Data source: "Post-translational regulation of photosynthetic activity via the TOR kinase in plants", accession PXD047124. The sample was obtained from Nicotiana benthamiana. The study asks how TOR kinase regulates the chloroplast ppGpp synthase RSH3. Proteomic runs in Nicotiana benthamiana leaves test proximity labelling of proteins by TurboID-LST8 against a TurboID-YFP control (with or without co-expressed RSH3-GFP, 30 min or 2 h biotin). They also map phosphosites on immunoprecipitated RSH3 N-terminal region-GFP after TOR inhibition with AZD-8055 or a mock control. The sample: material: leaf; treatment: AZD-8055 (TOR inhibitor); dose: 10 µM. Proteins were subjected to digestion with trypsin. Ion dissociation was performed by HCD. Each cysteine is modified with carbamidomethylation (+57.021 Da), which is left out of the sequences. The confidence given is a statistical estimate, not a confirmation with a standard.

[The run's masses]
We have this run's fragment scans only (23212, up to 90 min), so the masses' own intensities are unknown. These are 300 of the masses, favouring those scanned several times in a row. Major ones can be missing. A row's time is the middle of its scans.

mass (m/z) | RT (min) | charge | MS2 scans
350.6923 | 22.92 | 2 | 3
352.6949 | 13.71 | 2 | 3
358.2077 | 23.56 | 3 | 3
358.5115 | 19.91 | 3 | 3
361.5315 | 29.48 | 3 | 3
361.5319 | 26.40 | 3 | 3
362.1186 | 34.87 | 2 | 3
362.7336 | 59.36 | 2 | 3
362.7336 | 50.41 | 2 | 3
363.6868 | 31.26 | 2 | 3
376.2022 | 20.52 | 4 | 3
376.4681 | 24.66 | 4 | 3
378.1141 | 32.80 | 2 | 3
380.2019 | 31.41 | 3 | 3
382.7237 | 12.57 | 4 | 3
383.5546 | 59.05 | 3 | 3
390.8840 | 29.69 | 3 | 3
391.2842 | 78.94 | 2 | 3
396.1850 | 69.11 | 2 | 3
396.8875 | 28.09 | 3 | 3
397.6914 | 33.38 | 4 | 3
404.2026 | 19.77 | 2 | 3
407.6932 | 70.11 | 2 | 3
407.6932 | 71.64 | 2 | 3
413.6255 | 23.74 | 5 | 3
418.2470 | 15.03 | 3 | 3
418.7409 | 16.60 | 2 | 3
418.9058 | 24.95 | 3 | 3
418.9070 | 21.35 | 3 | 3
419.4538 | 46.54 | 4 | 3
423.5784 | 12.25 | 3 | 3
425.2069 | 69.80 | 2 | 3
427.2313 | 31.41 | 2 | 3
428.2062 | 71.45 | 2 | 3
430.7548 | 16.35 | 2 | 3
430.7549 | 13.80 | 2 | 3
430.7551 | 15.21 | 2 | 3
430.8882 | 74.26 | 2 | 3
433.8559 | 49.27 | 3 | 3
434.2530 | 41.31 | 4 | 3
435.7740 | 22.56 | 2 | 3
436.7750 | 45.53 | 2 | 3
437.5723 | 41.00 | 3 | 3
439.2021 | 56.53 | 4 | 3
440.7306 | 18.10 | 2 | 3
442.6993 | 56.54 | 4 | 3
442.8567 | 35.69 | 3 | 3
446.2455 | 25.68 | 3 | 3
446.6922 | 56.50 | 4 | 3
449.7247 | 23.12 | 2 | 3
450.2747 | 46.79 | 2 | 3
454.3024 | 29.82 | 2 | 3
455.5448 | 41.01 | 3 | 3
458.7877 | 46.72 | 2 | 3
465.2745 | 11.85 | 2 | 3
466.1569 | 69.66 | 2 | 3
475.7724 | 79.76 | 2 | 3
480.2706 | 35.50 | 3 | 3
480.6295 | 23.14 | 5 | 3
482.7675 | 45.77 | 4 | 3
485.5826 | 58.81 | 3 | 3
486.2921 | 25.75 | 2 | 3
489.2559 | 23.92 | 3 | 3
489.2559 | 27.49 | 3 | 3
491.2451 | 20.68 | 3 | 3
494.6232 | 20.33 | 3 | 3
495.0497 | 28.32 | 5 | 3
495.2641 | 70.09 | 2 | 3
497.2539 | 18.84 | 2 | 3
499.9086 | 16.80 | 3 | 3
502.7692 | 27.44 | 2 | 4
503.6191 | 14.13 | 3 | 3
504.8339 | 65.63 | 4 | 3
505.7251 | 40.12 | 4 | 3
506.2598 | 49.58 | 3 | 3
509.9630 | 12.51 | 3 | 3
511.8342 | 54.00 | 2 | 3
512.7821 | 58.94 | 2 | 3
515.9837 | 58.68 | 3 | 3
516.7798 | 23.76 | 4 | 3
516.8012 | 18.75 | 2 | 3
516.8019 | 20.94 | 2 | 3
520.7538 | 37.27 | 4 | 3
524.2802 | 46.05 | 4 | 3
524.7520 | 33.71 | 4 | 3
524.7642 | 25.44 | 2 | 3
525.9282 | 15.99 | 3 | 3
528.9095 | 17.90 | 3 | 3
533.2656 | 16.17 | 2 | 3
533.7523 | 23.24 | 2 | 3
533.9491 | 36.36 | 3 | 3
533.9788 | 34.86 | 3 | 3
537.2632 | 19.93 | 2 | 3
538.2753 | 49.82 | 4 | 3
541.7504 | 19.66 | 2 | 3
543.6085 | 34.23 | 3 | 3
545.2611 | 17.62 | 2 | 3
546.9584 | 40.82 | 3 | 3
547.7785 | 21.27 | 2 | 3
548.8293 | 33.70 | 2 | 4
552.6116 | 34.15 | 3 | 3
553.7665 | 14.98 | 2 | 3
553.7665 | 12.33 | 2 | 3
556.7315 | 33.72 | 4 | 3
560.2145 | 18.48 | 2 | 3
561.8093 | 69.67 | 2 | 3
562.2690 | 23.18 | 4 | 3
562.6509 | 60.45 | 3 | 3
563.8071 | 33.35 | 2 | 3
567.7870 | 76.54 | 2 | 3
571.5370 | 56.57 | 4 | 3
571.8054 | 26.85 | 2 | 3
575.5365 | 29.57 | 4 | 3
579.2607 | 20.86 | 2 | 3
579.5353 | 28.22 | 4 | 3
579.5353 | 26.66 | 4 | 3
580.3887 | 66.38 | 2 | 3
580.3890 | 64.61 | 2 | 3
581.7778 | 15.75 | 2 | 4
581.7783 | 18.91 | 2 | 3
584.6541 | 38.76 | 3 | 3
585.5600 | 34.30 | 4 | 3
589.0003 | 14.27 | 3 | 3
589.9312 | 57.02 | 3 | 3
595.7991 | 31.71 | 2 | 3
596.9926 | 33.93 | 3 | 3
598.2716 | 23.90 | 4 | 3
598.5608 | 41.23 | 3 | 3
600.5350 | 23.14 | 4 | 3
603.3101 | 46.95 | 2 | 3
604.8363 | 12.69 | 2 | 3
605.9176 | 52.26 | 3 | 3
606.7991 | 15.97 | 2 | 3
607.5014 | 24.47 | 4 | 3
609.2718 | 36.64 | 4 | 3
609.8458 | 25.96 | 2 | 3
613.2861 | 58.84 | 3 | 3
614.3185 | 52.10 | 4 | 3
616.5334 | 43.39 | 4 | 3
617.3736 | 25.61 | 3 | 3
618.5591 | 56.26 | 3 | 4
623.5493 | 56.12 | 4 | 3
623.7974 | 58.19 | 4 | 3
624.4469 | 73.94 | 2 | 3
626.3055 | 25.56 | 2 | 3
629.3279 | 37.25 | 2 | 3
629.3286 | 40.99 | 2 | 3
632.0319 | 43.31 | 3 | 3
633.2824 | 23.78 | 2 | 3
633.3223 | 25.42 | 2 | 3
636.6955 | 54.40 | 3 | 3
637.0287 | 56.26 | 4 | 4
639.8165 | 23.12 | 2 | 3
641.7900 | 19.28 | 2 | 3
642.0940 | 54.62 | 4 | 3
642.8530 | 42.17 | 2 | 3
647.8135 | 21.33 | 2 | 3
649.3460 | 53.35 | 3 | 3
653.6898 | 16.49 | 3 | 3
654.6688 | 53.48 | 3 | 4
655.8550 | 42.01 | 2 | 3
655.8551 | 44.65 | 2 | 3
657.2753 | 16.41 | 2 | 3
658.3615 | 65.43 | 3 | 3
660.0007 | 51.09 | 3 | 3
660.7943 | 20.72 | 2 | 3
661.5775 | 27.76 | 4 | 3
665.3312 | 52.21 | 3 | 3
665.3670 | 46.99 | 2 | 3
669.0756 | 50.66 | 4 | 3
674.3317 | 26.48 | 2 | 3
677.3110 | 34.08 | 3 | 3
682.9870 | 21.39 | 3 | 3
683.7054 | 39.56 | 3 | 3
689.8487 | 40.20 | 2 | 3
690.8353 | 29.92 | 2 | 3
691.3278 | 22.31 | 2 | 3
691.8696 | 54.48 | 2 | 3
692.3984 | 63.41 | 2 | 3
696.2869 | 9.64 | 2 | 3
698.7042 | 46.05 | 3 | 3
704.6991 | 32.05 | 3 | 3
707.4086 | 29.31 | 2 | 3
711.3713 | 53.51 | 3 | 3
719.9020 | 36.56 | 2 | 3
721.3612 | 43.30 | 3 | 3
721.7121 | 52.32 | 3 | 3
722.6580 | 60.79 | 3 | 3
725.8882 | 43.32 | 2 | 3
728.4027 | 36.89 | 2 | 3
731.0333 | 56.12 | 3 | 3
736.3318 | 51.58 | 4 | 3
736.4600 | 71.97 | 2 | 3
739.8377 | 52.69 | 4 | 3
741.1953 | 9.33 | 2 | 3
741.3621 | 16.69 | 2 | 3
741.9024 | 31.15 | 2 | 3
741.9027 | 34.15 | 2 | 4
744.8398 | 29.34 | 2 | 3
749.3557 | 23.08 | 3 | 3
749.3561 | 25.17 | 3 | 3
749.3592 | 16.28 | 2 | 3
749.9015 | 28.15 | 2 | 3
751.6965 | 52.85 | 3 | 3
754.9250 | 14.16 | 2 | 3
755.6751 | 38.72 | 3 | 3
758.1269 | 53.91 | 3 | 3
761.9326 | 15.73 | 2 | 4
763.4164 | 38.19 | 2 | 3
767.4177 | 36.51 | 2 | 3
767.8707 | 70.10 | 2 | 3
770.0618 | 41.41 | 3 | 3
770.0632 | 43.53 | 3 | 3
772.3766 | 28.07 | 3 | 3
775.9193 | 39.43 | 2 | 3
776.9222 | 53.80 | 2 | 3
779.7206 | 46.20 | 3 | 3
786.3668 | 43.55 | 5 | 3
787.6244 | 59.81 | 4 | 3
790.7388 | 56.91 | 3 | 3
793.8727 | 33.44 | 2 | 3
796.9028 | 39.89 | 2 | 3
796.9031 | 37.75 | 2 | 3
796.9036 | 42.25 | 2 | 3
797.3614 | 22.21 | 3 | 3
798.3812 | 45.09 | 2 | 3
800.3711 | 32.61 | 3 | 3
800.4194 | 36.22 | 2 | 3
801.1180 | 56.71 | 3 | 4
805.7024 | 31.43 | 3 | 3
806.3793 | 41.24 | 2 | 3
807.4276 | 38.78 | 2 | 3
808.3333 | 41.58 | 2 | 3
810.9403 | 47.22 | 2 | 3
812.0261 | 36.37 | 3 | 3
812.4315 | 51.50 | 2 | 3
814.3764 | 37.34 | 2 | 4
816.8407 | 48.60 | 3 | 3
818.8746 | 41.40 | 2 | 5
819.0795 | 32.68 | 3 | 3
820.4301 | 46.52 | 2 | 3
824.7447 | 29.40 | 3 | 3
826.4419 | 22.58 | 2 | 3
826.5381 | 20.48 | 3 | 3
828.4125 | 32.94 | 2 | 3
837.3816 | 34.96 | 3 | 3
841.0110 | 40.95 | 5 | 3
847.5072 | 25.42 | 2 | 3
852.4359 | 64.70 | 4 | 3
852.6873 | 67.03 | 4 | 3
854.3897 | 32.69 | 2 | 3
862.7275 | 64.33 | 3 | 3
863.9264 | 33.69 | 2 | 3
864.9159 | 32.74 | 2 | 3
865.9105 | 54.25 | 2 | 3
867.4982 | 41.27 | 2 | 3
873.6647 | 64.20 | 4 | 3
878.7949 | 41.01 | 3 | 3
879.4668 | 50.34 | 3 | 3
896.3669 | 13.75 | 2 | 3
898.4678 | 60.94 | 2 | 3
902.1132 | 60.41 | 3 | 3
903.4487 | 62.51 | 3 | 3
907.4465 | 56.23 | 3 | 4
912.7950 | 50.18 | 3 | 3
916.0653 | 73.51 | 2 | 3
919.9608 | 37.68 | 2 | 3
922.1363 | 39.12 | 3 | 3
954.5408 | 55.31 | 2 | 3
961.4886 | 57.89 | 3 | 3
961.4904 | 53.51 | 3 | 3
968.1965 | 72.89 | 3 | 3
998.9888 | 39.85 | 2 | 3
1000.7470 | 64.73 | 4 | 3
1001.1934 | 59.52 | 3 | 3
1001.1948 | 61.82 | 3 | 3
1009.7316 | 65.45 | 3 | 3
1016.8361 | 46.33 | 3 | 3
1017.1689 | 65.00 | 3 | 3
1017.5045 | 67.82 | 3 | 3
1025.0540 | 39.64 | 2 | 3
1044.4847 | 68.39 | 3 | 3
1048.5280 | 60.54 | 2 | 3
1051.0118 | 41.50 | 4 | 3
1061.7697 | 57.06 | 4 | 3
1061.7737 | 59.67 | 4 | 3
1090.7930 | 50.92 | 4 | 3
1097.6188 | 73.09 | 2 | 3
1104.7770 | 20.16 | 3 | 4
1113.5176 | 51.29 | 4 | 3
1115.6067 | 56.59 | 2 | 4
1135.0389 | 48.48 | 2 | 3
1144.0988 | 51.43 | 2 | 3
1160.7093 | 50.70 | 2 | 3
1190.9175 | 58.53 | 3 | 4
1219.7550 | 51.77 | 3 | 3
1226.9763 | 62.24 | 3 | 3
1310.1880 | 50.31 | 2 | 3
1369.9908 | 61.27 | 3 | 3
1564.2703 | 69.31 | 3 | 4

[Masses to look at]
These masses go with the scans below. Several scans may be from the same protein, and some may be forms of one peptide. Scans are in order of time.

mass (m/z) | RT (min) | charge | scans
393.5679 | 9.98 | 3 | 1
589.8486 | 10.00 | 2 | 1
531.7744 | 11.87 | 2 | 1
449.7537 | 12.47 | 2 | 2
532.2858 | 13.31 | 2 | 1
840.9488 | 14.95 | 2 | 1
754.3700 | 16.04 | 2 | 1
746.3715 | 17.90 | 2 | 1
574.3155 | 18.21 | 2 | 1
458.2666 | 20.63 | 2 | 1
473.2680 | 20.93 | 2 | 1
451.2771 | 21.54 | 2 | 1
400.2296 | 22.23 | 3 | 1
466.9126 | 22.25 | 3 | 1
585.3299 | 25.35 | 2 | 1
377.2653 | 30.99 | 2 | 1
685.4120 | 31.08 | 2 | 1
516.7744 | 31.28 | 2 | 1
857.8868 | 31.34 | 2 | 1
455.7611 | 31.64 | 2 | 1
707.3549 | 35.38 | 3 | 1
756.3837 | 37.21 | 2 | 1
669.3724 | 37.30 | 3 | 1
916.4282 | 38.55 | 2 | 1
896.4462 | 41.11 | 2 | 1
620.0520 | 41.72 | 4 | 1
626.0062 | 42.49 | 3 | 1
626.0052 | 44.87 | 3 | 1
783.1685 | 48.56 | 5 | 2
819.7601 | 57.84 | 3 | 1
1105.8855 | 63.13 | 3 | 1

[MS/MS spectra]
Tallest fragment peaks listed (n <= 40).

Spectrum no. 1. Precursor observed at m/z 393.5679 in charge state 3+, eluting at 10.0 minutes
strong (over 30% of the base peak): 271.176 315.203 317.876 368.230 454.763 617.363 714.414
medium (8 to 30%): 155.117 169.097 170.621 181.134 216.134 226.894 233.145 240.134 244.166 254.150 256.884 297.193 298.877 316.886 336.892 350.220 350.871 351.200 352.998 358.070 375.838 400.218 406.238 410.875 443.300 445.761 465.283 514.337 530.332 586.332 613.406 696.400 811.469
ID: KAAPPPSSKPAK, probability 99%
From: 40S ribosomal protein S25 (LOC104212185, A0A1U7UZX1, Nicotiana sylvestris)
Annotated peaks:
169.097: internal-AP
216.134: internal-SK
233.145: b5 2+
240.134: internal-AAP
254.150: b3-NH3
271.176: b3
297.193: y3-H2O
315.203: y3
350.220: b4-H2O
350.871: y11 3+
351.200: b4-NH3
368.230: b4
400.218: internal-PSSK
406.238: y8 2+
443.300: y4
445.761: y9-H2O 2+
454.763: y9 2+
465.283: b5
530.332: y5
617.363: y6
696.400: y7-H2O
714.414: y7
811.469: y8

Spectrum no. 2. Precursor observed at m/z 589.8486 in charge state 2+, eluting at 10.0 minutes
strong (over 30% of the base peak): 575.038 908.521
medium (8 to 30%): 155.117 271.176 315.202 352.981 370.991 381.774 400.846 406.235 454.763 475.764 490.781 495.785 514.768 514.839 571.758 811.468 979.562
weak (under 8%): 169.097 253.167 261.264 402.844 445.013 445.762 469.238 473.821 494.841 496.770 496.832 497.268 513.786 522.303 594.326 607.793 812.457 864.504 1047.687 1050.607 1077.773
The same neutral mass as scan 1, at another charge and at about the same time. Recurring here: that scan's b3, y3, y8, y8 2+ and y9 2+.
ID: KAAPPPSSKPAK, probability 90%
From: 40S ribosomal protein S25 (LOC104212185, A0A1U7UZX1, Nicotiana sylvestris)
Annotated peaks:
253.167: b3-H2O
271.176: b3
315.202: y3
406.235: y8 2+
445.762: y9-H2O 2+
454.763: y9 2+
594.326: internal-PPPSSK
811.468: y8
864.504: b9
908.521: y9
979.562: y10
1050.607: y11

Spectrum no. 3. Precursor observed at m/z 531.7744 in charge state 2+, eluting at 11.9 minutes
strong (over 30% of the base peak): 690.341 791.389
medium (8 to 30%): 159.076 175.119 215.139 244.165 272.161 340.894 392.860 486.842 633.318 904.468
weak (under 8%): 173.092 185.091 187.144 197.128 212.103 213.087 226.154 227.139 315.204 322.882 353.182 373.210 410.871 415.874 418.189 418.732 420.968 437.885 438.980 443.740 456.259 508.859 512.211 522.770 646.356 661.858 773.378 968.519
ID: SAITGGSSSAPK, probability 99%
From: RNA-binding protein 8A-like (LOC104211074, A0A1U7V979, Nicotiana sylvestris)
Annotated peaks:
159.076: b2
187.144: internal-IT-CO
197.128: internal-IT-H2O
215.139: internal-IT
226.154: y2-H2O
227.139: y2-NH3
244.165: y2
272.161: b3
315.204: y3
373.210: b4
443.740: y10-H2O 2+
522.770: parent-H2O 2+
633.318: y7
690.341: y8
773.378: y9-H2O
791.389: y9
904.468: y10

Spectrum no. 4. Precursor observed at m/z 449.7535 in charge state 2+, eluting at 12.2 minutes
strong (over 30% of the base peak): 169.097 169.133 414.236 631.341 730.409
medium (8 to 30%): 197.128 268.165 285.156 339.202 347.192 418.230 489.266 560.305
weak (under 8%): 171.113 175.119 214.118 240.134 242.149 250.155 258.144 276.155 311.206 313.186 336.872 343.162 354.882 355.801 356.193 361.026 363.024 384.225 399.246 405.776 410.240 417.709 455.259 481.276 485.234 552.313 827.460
ID: AVPNVEAAK, probability 70%
From: B3 domain-containing protein REM14-like isoform X1 (LOC104230406, A0A1U7X3S6, Nicotiana sylvestris), if the peptide is right
Annotated peaks:
171.113: b2
250.155: b3-H2O
268.165: b3
343.162: internal-NVE
410.240: internal-VPNV
414.236: y8 2+
418.230: y4
481.276: b5
631.341: y6
827.460: y8

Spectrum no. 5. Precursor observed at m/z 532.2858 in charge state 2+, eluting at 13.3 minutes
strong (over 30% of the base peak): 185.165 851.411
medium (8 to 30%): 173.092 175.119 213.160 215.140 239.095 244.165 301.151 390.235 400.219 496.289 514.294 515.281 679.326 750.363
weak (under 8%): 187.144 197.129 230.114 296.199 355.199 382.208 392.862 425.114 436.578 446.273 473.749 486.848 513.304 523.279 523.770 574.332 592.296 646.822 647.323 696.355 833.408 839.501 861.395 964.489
ID: VITASSDGSVK, probability 99%
From: WD40 repeat-containing protein SMU1 (LOC104240642, A0A1U7XSA1, Nicotiana sylvestris)
Annotated peaks:
173.092: internal-TA
185.165: a2
187.144: internal-IT-CO
197.129: internal-IT-H2O
213.160: b2
215.140: internal-IT
296.199: b3-H2O
390.235: y4
473.749: y10-H2O 2+
523.279: parent-H2O 2+
523.770: parent-NH3 2+
592.296: y6
679.326: y7
750.363: y8
833.408: y9-H2O
851.411: y9
964.489: y10

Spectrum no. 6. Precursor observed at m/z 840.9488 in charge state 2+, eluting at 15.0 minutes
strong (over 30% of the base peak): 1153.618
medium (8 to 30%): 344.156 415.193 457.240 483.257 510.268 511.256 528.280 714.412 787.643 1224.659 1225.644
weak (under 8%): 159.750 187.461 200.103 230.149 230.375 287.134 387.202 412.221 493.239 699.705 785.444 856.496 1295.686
ID: IGSQAAPAEAAPAKEAAK, probability 90%
From: Elongation factor 1-beta (LOC107759618, A0A1S3WZX1, Nicotiana tabacum)
Annotated peaks:
200.103: internal-QA
230.149: a3
287.134: internal-SQA
344.156: internal-GSQA
457.240: b5
510.268: b6-H2O
511.256: b6-NH3
528.280: b6
714.412: y7
785.444: y8
856.496: y9
1153.618: y12
1224.659: y13
1295.686: y14

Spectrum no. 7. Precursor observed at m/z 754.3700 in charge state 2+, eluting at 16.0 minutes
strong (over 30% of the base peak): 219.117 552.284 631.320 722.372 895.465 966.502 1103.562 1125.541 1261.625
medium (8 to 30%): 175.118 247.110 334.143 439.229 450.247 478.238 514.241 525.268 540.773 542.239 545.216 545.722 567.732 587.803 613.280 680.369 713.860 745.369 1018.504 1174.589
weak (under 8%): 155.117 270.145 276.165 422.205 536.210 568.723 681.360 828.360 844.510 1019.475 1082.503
ID: M(ox)VSAHASQQIYTR, probability 99%
From: 40S ribosomal protein S25 (LOC104212185, A0A1U7UZX1, Nicotiana sylvestris)
Annotated peaks:
175.118: y1
219.117: a2
247.110: b2
270.145: b3-CH4SO
276.165: y2
334.143: b3
422.205: y3-NH3
439.229: y3
478.238: b5-CH4SO
514.241: a5
542.239: b5
552.284: y9 2+
587.803: y10 2+
613.280: b6
631.320: y11 2+
680.369: y5
722.372: parent-CH4SO 2+
745.369: parent-H2O 2+
828.360: b8
895.465: y7
966.502: y8
1103.562: y9
1174.589: y10
1261.625: y11

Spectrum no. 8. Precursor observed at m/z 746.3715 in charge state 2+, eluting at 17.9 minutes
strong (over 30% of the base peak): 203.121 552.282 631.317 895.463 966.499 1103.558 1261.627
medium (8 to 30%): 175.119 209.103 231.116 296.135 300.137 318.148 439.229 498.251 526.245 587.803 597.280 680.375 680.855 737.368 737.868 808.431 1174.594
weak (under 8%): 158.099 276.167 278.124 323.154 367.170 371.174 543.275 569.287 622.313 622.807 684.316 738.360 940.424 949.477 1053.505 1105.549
Relative to scan 7, this peptide measures about 16.00 Da lighter. The peaks in common include that scan's y7, y8, y9, y9 2+, y10, y10 2+, y11 and y11 2+. Shifted by that mass: that scan's b2 to 231.116, b3 to 318.148, b5 to 526.245, b6 to 597.280.
ID: MVSAHASQQIYTR, probability 99%
From: 40S ribosomal protein S25 (LOC104212185, A0A1U7UZX1, Nicotiana sylvestris)
Annotated peaks:
175.119: y1
203.121: a2
209.103: internal-AH
231.116: b2
276.167: y2
278.124: internal-SAH-H2O
296.135: internal-SAH
300.137: b3-H2O
318.148: b3
367.170: internal-SAHA
371.174: b4-H2O
439.229: y3
498.251: a5
526.245: b5
543.275: y9-H2O 2+
552.282: y9 2+
569.287: a6
587.803: y10 2+
597.280: b6
622.313: y11-H2O 2+
622.807: y11-NH3 2+
631.317: y11 2+
680.375: y5
680.855: y12 2+
684.316: b7
737.368: parent-H2O 2+
737.868: parent-H2O 2+ M+1
808.431: y6
895.463: y7
940.424: b9
949.477: y8-NH3
966.499: y8
1053.505: b10
1103.558: y9
1174.594: y10
1261.627: y11

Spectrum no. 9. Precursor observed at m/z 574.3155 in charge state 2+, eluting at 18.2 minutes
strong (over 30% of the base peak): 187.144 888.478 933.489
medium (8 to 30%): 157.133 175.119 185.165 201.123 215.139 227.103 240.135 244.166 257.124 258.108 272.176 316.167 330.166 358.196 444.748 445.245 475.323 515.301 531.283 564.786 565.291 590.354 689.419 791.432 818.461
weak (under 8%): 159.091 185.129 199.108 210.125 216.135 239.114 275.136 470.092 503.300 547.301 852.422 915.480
ID: TLDEVDSKLK, probability 99%
From: Protein CYPRO4 (LOC104222906, A0A1U7VXM5, Nicotiana sylvestris)
Annotated peaks:
187.144: a2
215.139: b2
216.135: internal-SK
330.166: b3
475.323: y4
590.354: y5
689.419: y6
818.461: y7
915.480: y8-H2O
933.489: y8

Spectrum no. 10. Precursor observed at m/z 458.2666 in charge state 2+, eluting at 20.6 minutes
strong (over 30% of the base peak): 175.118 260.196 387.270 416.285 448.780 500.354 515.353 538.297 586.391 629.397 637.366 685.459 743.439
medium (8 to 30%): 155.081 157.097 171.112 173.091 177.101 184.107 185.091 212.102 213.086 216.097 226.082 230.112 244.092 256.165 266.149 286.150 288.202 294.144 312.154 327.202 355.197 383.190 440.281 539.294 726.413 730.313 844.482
ID: ATNELVIR, probability 70%; alternatively ATNELVLR, probability 30%
From: Glucose-6-phosphate 1-dehydrogenase, chloroplastic (Q43793, Nicotiana tabacum)
Annotated peaks (first sequence):
155.081: b2-H2O
173.091: b2
175.118: y1
288.202: y2
387.270: y3
500.354: y4
629.397: y5
726.413: y6-NH3
743.439: y6
844.482: y7

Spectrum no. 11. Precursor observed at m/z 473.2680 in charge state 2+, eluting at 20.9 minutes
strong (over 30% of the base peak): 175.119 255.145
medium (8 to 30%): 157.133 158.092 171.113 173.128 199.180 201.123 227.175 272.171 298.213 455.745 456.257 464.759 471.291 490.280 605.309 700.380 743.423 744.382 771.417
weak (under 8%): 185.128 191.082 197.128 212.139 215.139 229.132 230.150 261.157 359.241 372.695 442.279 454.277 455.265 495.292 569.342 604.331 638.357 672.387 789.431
ID: AIRDLMAR, probability 95%
From: 40S ribosomal protein S25 (LOC104212185, A0A1U7UZX1, Nicotiana sylvestris)
Annotated peaks:
157.133: a2
158.092: y1-NH3
175.119: y1
185.128: b2
229.132: y2-NH3
372.695: y6-NH3 2+
456.257: b4
464.759: parent-NH3 2+
490.280: y4
569.342: b5
605.309: y5
672.387: a6
700.380: b6
743.423: a7
744.382: y6-NH3
771.417: b7

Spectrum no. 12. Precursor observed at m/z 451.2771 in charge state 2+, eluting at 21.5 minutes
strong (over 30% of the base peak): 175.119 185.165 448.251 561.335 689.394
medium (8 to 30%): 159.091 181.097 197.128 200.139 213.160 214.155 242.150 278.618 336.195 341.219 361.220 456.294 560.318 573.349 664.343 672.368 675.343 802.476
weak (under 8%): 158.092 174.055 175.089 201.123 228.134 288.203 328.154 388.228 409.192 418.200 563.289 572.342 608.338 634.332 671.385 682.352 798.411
ID: VLQISSVR, probability 99%
From: Tudor domain-containing protein 3 (LOC104223054, A0A1U7WEP6, Nicotiana sylvestris)
Annotated peaks:
158.092: y1-NH3
175.119: y1
185.165: a2
201.123: internal-IS
213.160: b2
214.155: internal-LQ-CO
242.150: internal-LQ
336.195: y6-H2O 2+
341.219: b3
361.220: y3
448.251: y4
561.335: y5
671.385: y6-H2O
672.368: y6-NH3
689.394: y6
802.476: y7

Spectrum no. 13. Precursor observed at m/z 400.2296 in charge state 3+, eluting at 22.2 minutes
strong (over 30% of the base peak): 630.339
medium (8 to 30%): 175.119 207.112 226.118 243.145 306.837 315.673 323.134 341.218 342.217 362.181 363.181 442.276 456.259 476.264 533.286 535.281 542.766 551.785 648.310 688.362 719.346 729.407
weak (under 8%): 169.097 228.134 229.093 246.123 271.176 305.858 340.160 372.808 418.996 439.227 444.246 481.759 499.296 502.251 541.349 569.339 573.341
ID: INNKVPGLGMR, probability 99%
From: Glucose-6-phosphate 1-dehydrogenase, chloroplastic (Q43793, Nicotiana tabacum)
Annotated peaks:
175.119: y1
228.134: b2
229.093: internal-NN
243.145: internal-NK
315.673: y6 2+
363.181: y3
456.259: internal-NNKV
476.264: y4
533.286: y5
541.349: a5
569.339: b5
630.339: y6
729.407: y7

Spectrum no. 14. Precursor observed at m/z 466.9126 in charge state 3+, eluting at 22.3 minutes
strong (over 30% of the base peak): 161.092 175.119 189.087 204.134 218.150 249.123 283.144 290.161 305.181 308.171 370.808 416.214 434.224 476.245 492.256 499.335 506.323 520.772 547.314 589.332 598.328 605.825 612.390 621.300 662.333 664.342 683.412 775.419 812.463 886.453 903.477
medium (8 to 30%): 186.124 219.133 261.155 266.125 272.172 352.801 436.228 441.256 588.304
ID: STGLHQLDIETGK, probability 99%
From: Protein CYPRO4 (LOC104222906, A0A1U7VXM5, Nicotiana sylvestris)
Annotated peaks:
161.092: a2
186.124: y2-H2O
189.087: b2
204.134: y2
266.125: internal-HQ
305.181: y3
308.171: internal-GLH
416.214: y4-H2O
434.224: y4
436.228: internal-GLHQ
520.772: y9 2+
547.314: y5
605.825: y11 2+
662.333: y6
775.419: y7
886.453: y8-NH3
903.477: y8

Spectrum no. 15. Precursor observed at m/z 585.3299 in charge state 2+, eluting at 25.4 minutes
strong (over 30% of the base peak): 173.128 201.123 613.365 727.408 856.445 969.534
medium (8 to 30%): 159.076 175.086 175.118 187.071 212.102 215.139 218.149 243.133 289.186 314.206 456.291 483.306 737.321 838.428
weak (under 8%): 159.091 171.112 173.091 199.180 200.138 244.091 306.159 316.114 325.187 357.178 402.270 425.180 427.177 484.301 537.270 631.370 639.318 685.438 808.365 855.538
ID: SLLENPNLAAK, probability 99%
From: Protein SPT2 homolog (LOC104230697, A0A1U7WPK6, Nicotiana sylvestris)
Annotated peaks:
173.128: a2
200.138: y2-H2O
201.123: b2
212.102: internal-NP
215.139: internal-LE-CO
218.149: y2
243.133: internal-LE
244.091: internal-EN
289.186: y3
314.206: b3
325.187: internal-PNL
357.178: internal-LEN
402.270: y4
613.365: y6
727.408: y7
856.445: y8
969.534: y9

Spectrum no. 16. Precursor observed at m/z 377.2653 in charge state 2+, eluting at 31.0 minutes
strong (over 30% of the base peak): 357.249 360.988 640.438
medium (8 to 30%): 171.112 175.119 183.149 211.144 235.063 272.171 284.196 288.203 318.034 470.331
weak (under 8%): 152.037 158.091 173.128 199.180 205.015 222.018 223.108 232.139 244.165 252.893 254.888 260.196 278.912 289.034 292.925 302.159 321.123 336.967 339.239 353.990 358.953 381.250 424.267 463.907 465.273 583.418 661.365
ID: LGLIPIK, probability 85%
From: DNA-directed RNA polymerases I and III subunit RPAC1 (LOC107787692, A0A1S3ZK75, Nicotiana tabacum)
Annotated peaks:
171.112: b2
183.149: internal-IP-CO
211.144: internal-IP
260.196: y2
284.196: b3
339.239: y3-H2O
357.249: y3
381.250: internal-GLIP
470.331: y4
583.418: y5
640.438: y6

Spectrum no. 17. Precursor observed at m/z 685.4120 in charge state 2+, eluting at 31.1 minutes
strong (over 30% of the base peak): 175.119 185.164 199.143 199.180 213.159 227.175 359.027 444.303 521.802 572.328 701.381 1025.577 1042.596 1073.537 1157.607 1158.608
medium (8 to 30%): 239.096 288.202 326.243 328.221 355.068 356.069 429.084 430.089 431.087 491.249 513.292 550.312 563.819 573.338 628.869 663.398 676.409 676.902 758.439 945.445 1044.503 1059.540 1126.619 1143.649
ID: LITPSVLSDRLR, probability 99%
From: 40S ribosomal protein S25 (LOC104212185, A0A1U7UZX1, Nicotiana sylvestris)
Annotated peaks:
175.119: y1
199.180: a2
227.175: b2
288.202: y2
328.221: b3
444.303: y3
513.292: y9-NH3 2+
521.802: y9 2+
572.328: y10 2+
628.869: y11 2+
676.409: parent-H2O 2+
676.902: parent-NH3 2+
1025.577: y9-NH3
1042.596: y9
1126.619: y10-NH3
1143.649: y10
Looks chimeric with: IVLVEDPISQEK [z=2] - b2 213.159, b3 326.243, y6 701.381, y8 945.445, y10 1157.607

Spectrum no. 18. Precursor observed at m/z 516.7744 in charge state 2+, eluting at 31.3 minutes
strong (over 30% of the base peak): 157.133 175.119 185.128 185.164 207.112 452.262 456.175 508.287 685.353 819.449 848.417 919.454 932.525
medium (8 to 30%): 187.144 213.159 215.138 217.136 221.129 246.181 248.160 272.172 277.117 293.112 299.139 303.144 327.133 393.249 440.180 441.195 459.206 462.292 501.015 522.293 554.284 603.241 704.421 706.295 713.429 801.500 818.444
ID: LAYYEFVK, probability 99%
From: Protein CYPRO4 (LOC104222906, A0A1U7VXM5, Nicotiana sylvestris)
Annotated peaks:
157.133: a2
185.128: b2
246.181: y2
393.249: y3
440.180: internal-YEF
456.175: internal-YYE
522.293: y4
603.241: internal-YYEF
685.353: y5
848.417: y6
919.454: y7

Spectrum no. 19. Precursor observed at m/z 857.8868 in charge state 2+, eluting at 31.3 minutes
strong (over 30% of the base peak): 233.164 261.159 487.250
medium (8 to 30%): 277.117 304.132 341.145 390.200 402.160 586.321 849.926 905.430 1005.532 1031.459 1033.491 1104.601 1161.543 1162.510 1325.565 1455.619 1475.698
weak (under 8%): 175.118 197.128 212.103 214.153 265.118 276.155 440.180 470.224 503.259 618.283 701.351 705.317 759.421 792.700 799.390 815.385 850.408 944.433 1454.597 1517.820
ID: LFEYMSENDVPNEK, probability 99%
From: DNA-directed RNA polymerases I and III subunit RPAC1 (LOC107787692, A0A1S3ZK75, Nicotiana tabacum)
Annotated peaks:
197.128: internal-VP
212.103: internal-PN
233.164: a2
261.159: b2
276.155: y2
277.117: internal-FE
341.145: internal-PNE
390.200: b3
440.180: internal-FEY
470.224: y4-NH3
487.250: y4
586.321: y5
701.351: y6
815.385: y7
944.433: y8
1031.459: y9
1162.510: y10
1325.565: b11
1454.597: y12

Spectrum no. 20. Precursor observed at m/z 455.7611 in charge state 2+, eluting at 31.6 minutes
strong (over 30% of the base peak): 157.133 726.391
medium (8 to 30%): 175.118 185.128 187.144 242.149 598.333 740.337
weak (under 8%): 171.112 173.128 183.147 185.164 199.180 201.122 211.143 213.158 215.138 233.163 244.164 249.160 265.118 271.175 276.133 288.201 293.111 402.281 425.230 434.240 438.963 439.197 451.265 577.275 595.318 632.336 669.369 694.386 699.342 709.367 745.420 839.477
ID: ALGAFYLR, probability 99%
From: Pre-mRNA-splicing factor 38 (LOC104227356, A0A1U7WT75, Nicotiana sylvestris)
Annotated peaks:
157.133: a2
171.112: internal-LG
175.118: y1
185.128: b2
242.149: b3
271.175: y2-NH3
276.133: internal-GAF
288.201: y2
434.240: y3-NH3
439.197: internal-GAFY
451.265: y3
598.333: y4
669.369: y5
709.367: y6-NH3
726.391: y6
839.477: y7

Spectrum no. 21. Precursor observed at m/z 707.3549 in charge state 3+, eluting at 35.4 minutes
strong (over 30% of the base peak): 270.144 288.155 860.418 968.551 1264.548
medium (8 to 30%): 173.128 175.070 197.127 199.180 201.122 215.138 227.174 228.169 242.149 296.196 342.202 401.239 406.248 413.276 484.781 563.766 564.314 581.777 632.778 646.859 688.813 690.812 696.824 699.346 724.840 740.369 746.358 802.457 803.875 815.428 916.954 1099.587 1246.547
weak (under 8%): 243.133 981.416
ID: SSILLDVKPWDDETDMKK, probability 99%
From: Elongation factor 1-beta (LOC107759618, A0A1S3WZX1, Nicotiana tabacum)
Annotated peaks:
173.128: internal-SI-CO
175.070: b2
199.180: internal-IL-CO
201.122: internal-SI
227.174: internal-IL
228.169: internal-VK
270.144: b3-H2O
288.155: b3
342.202: internal-LLD
401.239: b4
406.248: y3
632.778: y10 2+
696.824: y11 2+
746.358: y12 2+
803.875: y13 2+
860.418: y14 2+
916.954: y15 2+
981.416: y8
1246.547: y10-H2O
1264.548: y10

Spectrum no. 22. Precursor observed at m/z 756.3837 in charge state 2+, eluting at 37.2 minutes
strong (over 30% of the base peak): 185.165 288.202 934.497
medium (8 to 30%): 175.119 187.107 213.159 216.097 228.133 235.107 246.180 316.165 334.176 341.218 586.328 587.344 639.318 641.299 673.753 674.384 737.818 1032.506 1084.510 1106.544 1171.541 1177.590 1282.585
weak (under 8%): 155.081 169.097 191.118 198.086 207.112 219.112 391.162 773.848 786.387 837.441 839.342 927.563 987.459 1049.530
ID: LVQSPNSFFMDVK, probability 99%
From: 40S ribosomal protein S27 (LOC104249383, A0A1U7YJ32, Nicotiana sylvestris)
Annotated peaks:
185.165: a2
213.159: b2
246.180: y2
341.218: b3
639.318: y5
641.299: y11-H2O 2+
786.387: y6
987.459: y8
1084.510: y9
1171.541: y10
1282.585: y11-NH3

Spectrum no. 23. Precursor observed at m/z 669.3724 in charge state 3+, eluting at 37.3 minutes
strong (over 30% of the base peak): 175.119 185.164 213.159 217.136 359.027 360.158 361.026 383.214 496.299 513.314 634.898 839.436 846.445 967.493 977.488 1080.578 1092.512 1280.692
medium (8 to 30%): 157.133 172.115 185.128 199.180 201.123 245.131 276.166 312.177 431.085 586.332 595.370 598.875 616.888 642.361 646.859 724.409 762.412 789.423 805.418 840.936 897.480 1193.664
ID: VLIANNTSIIQDEVLAHR, probability 99%
From: DNA-directed RNA polymerases I and III subunit RPAC1 (LOC107787692, A0A1S3ZK75, Nicotiana tabacum)
Annotated peaks:
157.133: internal-IA-CO
175.119: y1
185.128: internal-IA
185.164: a2
201.123: internal-SI
213.159: b2
312.177: y2
383.214: y3
496.299: y4
595.370: y5
724.409: y6
805.418: y14 2+
839.436: y7
840.936: y15 2+
897.480: y16 2+
967.493: y8
1080.578: y9
1193.664: y10
1280.692: y11

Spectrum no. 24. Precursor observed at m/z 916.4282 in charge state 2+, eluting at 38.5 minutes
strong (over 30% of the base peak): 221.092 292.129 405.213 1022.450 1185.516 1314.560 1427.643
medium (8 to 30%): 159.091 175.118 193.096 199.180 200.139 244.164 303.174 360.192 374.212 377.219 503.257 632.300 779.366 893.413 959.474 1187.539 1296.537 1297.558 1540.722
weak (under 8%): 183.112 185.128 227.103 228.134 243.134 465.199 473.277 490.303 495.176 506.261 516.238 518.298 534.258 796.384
ID: GYALIEYENFEEAQR, probability 99%
From: RNA-binding protein 8A-like (LOC104211074, A0A1U7V979, Nicotiana sylvestris)
Annotated peaks:
175.118: y1
185.128: internal-AL
193.096: a2
221.092: b2
243.134: internal-IE
292.129: b3
303.174: y2
374.212: y3
377.219: a4
405.213: b4
490.303: a5
503.257: y4
518.298: b5
632.300: y5
779.366: y6
893.413: y7
1022.450: y8
1185.516: y9
1296.537: y10-H2O
1314.560: y10
1427.643: y11
1540.722: y12

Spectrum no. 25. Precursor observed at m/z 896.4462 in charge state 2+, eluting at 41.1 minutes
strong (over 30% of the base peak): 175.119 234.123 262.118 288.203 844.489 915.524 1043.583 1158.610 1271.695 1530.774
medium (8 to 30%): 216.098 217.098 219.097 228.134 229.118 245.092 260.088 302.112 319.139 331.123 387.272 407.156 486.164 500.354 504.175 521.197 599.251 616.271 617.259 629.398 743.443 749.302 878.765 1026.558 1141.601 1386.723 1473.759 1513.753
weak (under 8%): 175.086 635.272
ID: NFGSDLDQATNELVIR, probability 99%
From: Glucose-6-phosphate 1-dehydrogenase, chloroplastic (Q43793, Nicotiana tabacum)
Annotated peaks:
175.119: y1
216.098: internal-TN
229.118: internal-DL
234.123: a2
245.092: b2-NH3
260.088: internal-GSD
262.118: b2
288.203: y2
302.112: b3-NH3
319.139: b3
387.272: y3
407.156: internal-FGSD
500.354: y4
504.175: b5-NH3
521.197: b5
616.271: b6-H2O
617.259: b6-NH3
629.398: y5
743.443: y6
749.302: b7
844.489: y7
915.524: y8
1026.558: y9-NH3
1043.583: y9
1158.610: y10
1271.695: y11
1386.723: y12
1473.759: y13
1513.753: y14-NH3
1530.774: y14

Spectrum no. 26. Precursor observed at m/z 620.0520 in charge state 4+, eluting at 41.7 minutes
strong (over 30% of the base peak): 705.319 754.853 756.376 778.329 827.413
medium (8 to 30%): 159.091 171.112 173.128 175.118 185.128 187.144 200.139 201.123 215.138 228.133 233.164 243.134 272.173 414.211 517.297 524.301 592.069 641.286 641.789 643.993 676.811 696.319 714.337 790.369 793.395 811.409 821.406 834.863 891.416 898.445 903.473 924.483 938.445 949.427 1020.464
ID: IEEEIAAAAAVGAGGFAFHEHHDK, probability 90%
From: Abscisic stress-ripening protein 2 (LOC104229871, A0A1U7WUB5, Nicotiana sylvestris)
Annotated peaks:
171.112: internal-AV
185.128: internal-IA
215.138: a2
228.133: internal-AVG
243.134: b2
641.286: y11 2+
641.789: y11 2+ M+1
676.811: y12 2+
696.319: y13-H2O 2+
705.319: y13 2+
754.853: y14 2+
756.376: b7
790.369: y15 2+
827.413: b8
898.445: b9
949.427: y7
1020.464: y8

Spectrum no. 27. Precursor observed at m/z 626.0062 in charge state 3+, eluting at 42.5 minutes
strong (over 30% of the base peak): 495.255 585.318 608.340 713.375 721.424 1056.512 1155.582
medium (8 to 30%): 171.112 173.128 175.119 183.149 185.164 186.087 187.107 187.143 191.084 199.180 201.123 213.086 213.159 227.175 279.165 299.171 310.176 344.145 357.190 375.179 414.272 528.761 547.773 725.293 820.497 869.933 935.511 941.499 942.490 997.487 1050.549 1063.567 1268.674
ID: SMRPLQLDDVIIGQYK, probability 99%
From: Glucose-6-phosphate 1-dehydrogenase, chloroplastic (Q43793, Nicotiana tabacum)
Annotated peaks:
171.112: internal-IG
185.164: internal-VI-CO
186.087: internal-GQ
191.084: a2
199.180: internal-II-CO
213.159: internal-VI
227.175: internal-II
299.171: internal-IGQ
310.176: y2
344.145: internal-LDD
357.190: b6 2+
375.179: b3
495.255: y4
528.761: b9 2+
585.318: b5
608.340: y5
713.375: b6
721.424: y6
820.497: y7
935.511: y8
941.499: b8
1050.549: y9
1056.512: b9
1155.582: b10
1268.674: b11

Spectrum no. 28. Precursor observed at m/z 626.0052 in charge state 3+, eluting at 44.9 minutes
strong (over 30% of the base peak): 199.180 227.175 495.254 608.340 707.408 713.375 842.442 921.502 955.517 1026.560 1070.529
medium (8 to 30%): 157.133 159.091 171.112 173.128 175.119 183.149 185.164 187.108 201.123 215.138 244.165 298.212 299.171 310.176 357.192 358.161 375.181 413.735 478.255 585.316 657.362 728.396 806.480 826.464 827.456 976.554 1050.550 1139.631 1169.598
ID: SMRPLQLEDVVLGQYK, probability 99%
From: a variant or close relative of Glucose-6-phosphate 1-dehydrogenase, chloroplastic (Q43793, Nicotiana tabacum)
Annotated peaks:
171.112: internal-LG
299.171: internal-LGQ
310.176: y2
357.192: b6 2+
358.161: internal-LED
375.181: b3
413.735: b7 2+
478.255: b8 2+
495.254: y4
585.316: b5
608.340: y5
707.408: y6
713.375: b6
806.480: y7
826.464: b7
921.502: y8
1050.550: y9
1070.529: b9
1169.598: b10
Looks chimeric with: ILALNASYFLK [z=2] - b2 227.175, b3 298.212, y5 657.362, y6 728.396, y7 842.442, y9 1026.560

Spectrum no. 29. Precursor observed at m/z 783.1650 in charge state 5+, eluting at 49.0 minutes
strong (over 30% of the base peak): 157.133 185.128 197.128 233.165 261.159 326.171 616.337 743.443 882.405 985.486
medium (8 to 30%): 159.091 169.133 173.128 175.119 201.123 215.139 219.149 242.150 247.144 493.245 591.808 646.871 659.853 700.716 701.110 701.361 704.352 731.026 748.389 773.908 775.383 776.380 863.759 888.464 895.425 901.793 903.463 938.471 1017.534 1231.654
ID: unknown

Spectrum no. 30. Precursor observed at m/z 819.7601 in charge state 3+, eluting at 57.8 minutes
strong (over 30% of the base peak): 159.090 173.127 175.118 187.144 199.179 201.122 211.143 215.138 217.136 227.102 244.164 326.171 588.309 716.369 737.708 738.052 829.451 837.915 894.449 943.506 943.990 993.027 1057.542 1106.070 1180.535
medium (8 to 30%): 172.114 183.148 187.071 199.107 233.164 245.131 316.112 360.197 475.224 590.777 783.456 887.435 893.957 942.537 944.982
ID: MLPEVVLLRDIEDDEAEELVK at M+2, probability 90%
From: DNA-directed RNA polymerases I and III subunit RPAC1 (LOC107787692, A0A1S3ZK75, Nicotiana tabacum)
Annotated peaks:
217.136: a2
245.131: b2
316.112: internal-DEA
326.171: internal-PEV
893.957: y15 2+
993.027: y17 2+
1057.542: y18 2+
1106.070: y19 2+

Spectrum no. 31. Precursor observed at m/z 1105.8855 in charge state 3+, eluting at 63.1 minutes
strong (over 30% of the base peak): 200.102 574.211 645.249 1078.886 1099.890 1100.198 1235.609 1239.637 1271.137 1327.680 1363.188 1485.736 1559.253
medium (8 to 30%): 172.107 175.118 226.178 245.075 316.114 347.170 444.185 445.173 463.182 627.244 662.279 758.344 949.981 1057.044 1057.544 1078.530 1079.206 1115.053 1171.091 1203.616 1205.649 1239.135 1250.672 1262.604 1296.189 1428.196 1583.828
ID: unidentified

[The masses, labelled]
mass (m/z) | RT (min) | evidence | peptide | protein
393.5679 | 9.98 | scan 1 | KAAPPPSSKPAK | 40S ribosomal protein S25 (A0A1U7UZX1)
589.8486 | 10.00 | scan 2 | KAAPPPSSKPAK | 40S ribosomal protein S25 (A0A1U7UZX1)
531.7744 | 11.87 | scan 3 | SAITGGSSSAPK | RNA-binding protein 8A-like (A0A1U7V979)
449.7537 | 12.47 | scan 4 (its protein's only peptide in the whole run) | AVPNVEAAK (uncertain) | B3 domain-containing protein REM14-like isoform X1 (A0A1U7X3S6), if the peptide is right (rests on one peptide)
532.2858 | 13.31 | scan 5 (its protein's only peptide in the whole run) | VITASSDGSVK | WD40 repeat-containing protein SMU1 (A0A1U7XSA1) (rests on one peptide)
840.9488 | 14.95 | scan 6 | IGSQAAPAEAAPAKEAAK | Elongation factor 1-beta (A0A1S3WZX1)
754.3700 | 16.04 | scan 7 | M(ox)VSAHASQQIYTR | 40S ribosomal protein S25 (A0A1U7UZX1)
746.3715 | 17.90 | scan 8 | MVSAHASQQIYTR | 40S ribosomal protein S25 (A0A1U7UZX1)
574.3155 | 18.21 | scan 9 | TLDEVDSKLK | Protein CYPRO4 (A0A1U7VXM5)
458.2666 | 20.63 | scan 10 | ATNELVIR (I or L uncertain) | Glucose-6-phosphate 1-dehydrogenase, chloroplastic (Q43793)
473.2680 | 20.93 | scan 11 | AIRDLMAR | 40S ribosomal protein S25 (A0A1U7UZX1)
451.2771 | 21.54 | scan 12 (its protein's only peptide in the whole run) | VLQISSVR | Tudor domain-containing protein 3 (A0A1U7WEP6) (rests on one peptide)
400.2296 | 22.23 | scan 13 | INNKVPGLGMR | Glucose-6-phosphate 1-dehydrogenase, chloroplastic (Q43793)
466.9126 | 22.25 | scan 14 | STGLHQLDIETGK | Protein CYPRO4 (A0A1U7VXM5)
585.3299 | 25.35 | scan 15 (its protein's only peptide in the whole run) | SLLENPNLAAK | Protein SPT2 homolog (A0A1U7WPK6) (rests on one peptide)
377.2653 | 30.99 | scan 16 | LGLIPIK | DNA-directed RNA polymerases I and III subunit RPAC1 (A0A1S3ZK75)
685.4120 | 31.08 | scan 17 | LITPSVLSDRLR | 40S ribosomal protein S25 (A0A1U7UZX1)
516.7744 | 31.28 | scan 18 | LAYYEFVK | Protein CYPRO4 (A0A1U7VXM5)
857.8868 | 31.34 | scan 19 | LFEYMSENDVPNEK | DNA-directed RNA polymerases I and III subunit RPAC1 (A0A1S3ZK75)
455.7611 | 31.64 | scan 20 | ALGAFYLR | Pre-mRNA-splicing factor 38 (A0A1U7WT75)
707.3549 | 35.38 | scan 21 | SSILLDVKPWDDETDMKK | Elongation factor 1-beta (A0A1S3WZX1)
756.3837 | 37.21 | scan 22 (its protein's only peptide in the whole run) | LVQSPNSFFMDVK | 40S ribosomal protein S27 (A0A1U7YJ32) (rests on one peptide)
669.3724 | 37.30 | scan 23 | VLIANNTSIIQDEVLAHR | DNA-directed RNA polymerases I and III subunit RPAC1 (A0A1S3ZK75)
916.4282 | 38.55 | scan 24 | GYALIEYENFEEAQR | RNA-binding protein 8A-like (A0A1U7V979)
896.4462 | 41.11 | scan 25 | NFGSDLDQATNELVIR | Glucose-6-phosphate 1-dehydrogenase, chloroplastic (Q43793)
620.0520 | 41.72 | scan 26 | IEEEIAAAAAVGAGGFAFHEHHDK | Abscisic stress-ripening protein 2 (A0A1U7WUB5)
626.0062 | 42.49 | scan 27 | SMRPLQLDDVIIGQYK | Glucose-6-phosphate 1-dehydrogenase, chloroplastic (Q43793)
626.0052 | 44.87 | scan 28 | SMRPLQLEDVVLGQYK | a variant or close relative of Glucose-6-phosphate 1-dehydrogenase, chloroplastic (Q43793)
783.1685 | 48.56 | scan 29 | unlabelled | -
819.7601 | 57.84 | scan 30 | MLPEVVLLRDIEDDEAEELVK at M+2 | DNA-directed RNA polymerases I and III subunit RPAC1 (A0A1S3ZK75)
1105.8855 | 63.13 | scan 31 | unlabelled | -

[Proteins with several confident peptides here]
- Scans 1, 2, 7, 8, 11 and 17: 4 peptides of 40S ribosomal protein S25 (LOC104212185, A0A1U7UZX1, Nicotiana sylvestris). These scans cover residues 5-16, 59-70, 79-86 and 91-103 of its 107 residues.
- Scans 3 and 24: 2 peptides of RNA-binding protein 8A-like (LOC104211074, A0A1U7V979, Nicotiana sylvestris). These scans cover residues 38-49 and 133-147 of its 195 residues.
- Scans 6 and 21: 2 peptides of Elongation factor 1-beta (LOC107759618, A0A1S3WZX1, Nicotiana tabacum). These scans cover residues 79-96 and 138-155 of its 226 residues.
- Scans 9, 14 and 18: 3 peptides of Protein CYPRO4 (LOC104222906, A0A1U7VXM5, Nicotiana sylvestris). These scans cover residues 52-61, 101-108 and 334-346 of its 642 residues.
- Scans 10, 13, 25, 27 and 28: 5 peptides of Glucose-6-phosphate 1-dehydrogenase, chloroplastic (Q43793, Nicotiana tabacum) or of its close relatives.
- Scans 16, 19, 23 and 30: 4 peptides of DNA-directed RNA polymerases I and III subunit RPAC1 (LOC107787692, A0A1S3ZK75, Nicotiana tabacum). These scans cover residues 129-153, 158-171 and 286-306 of its 393 residues.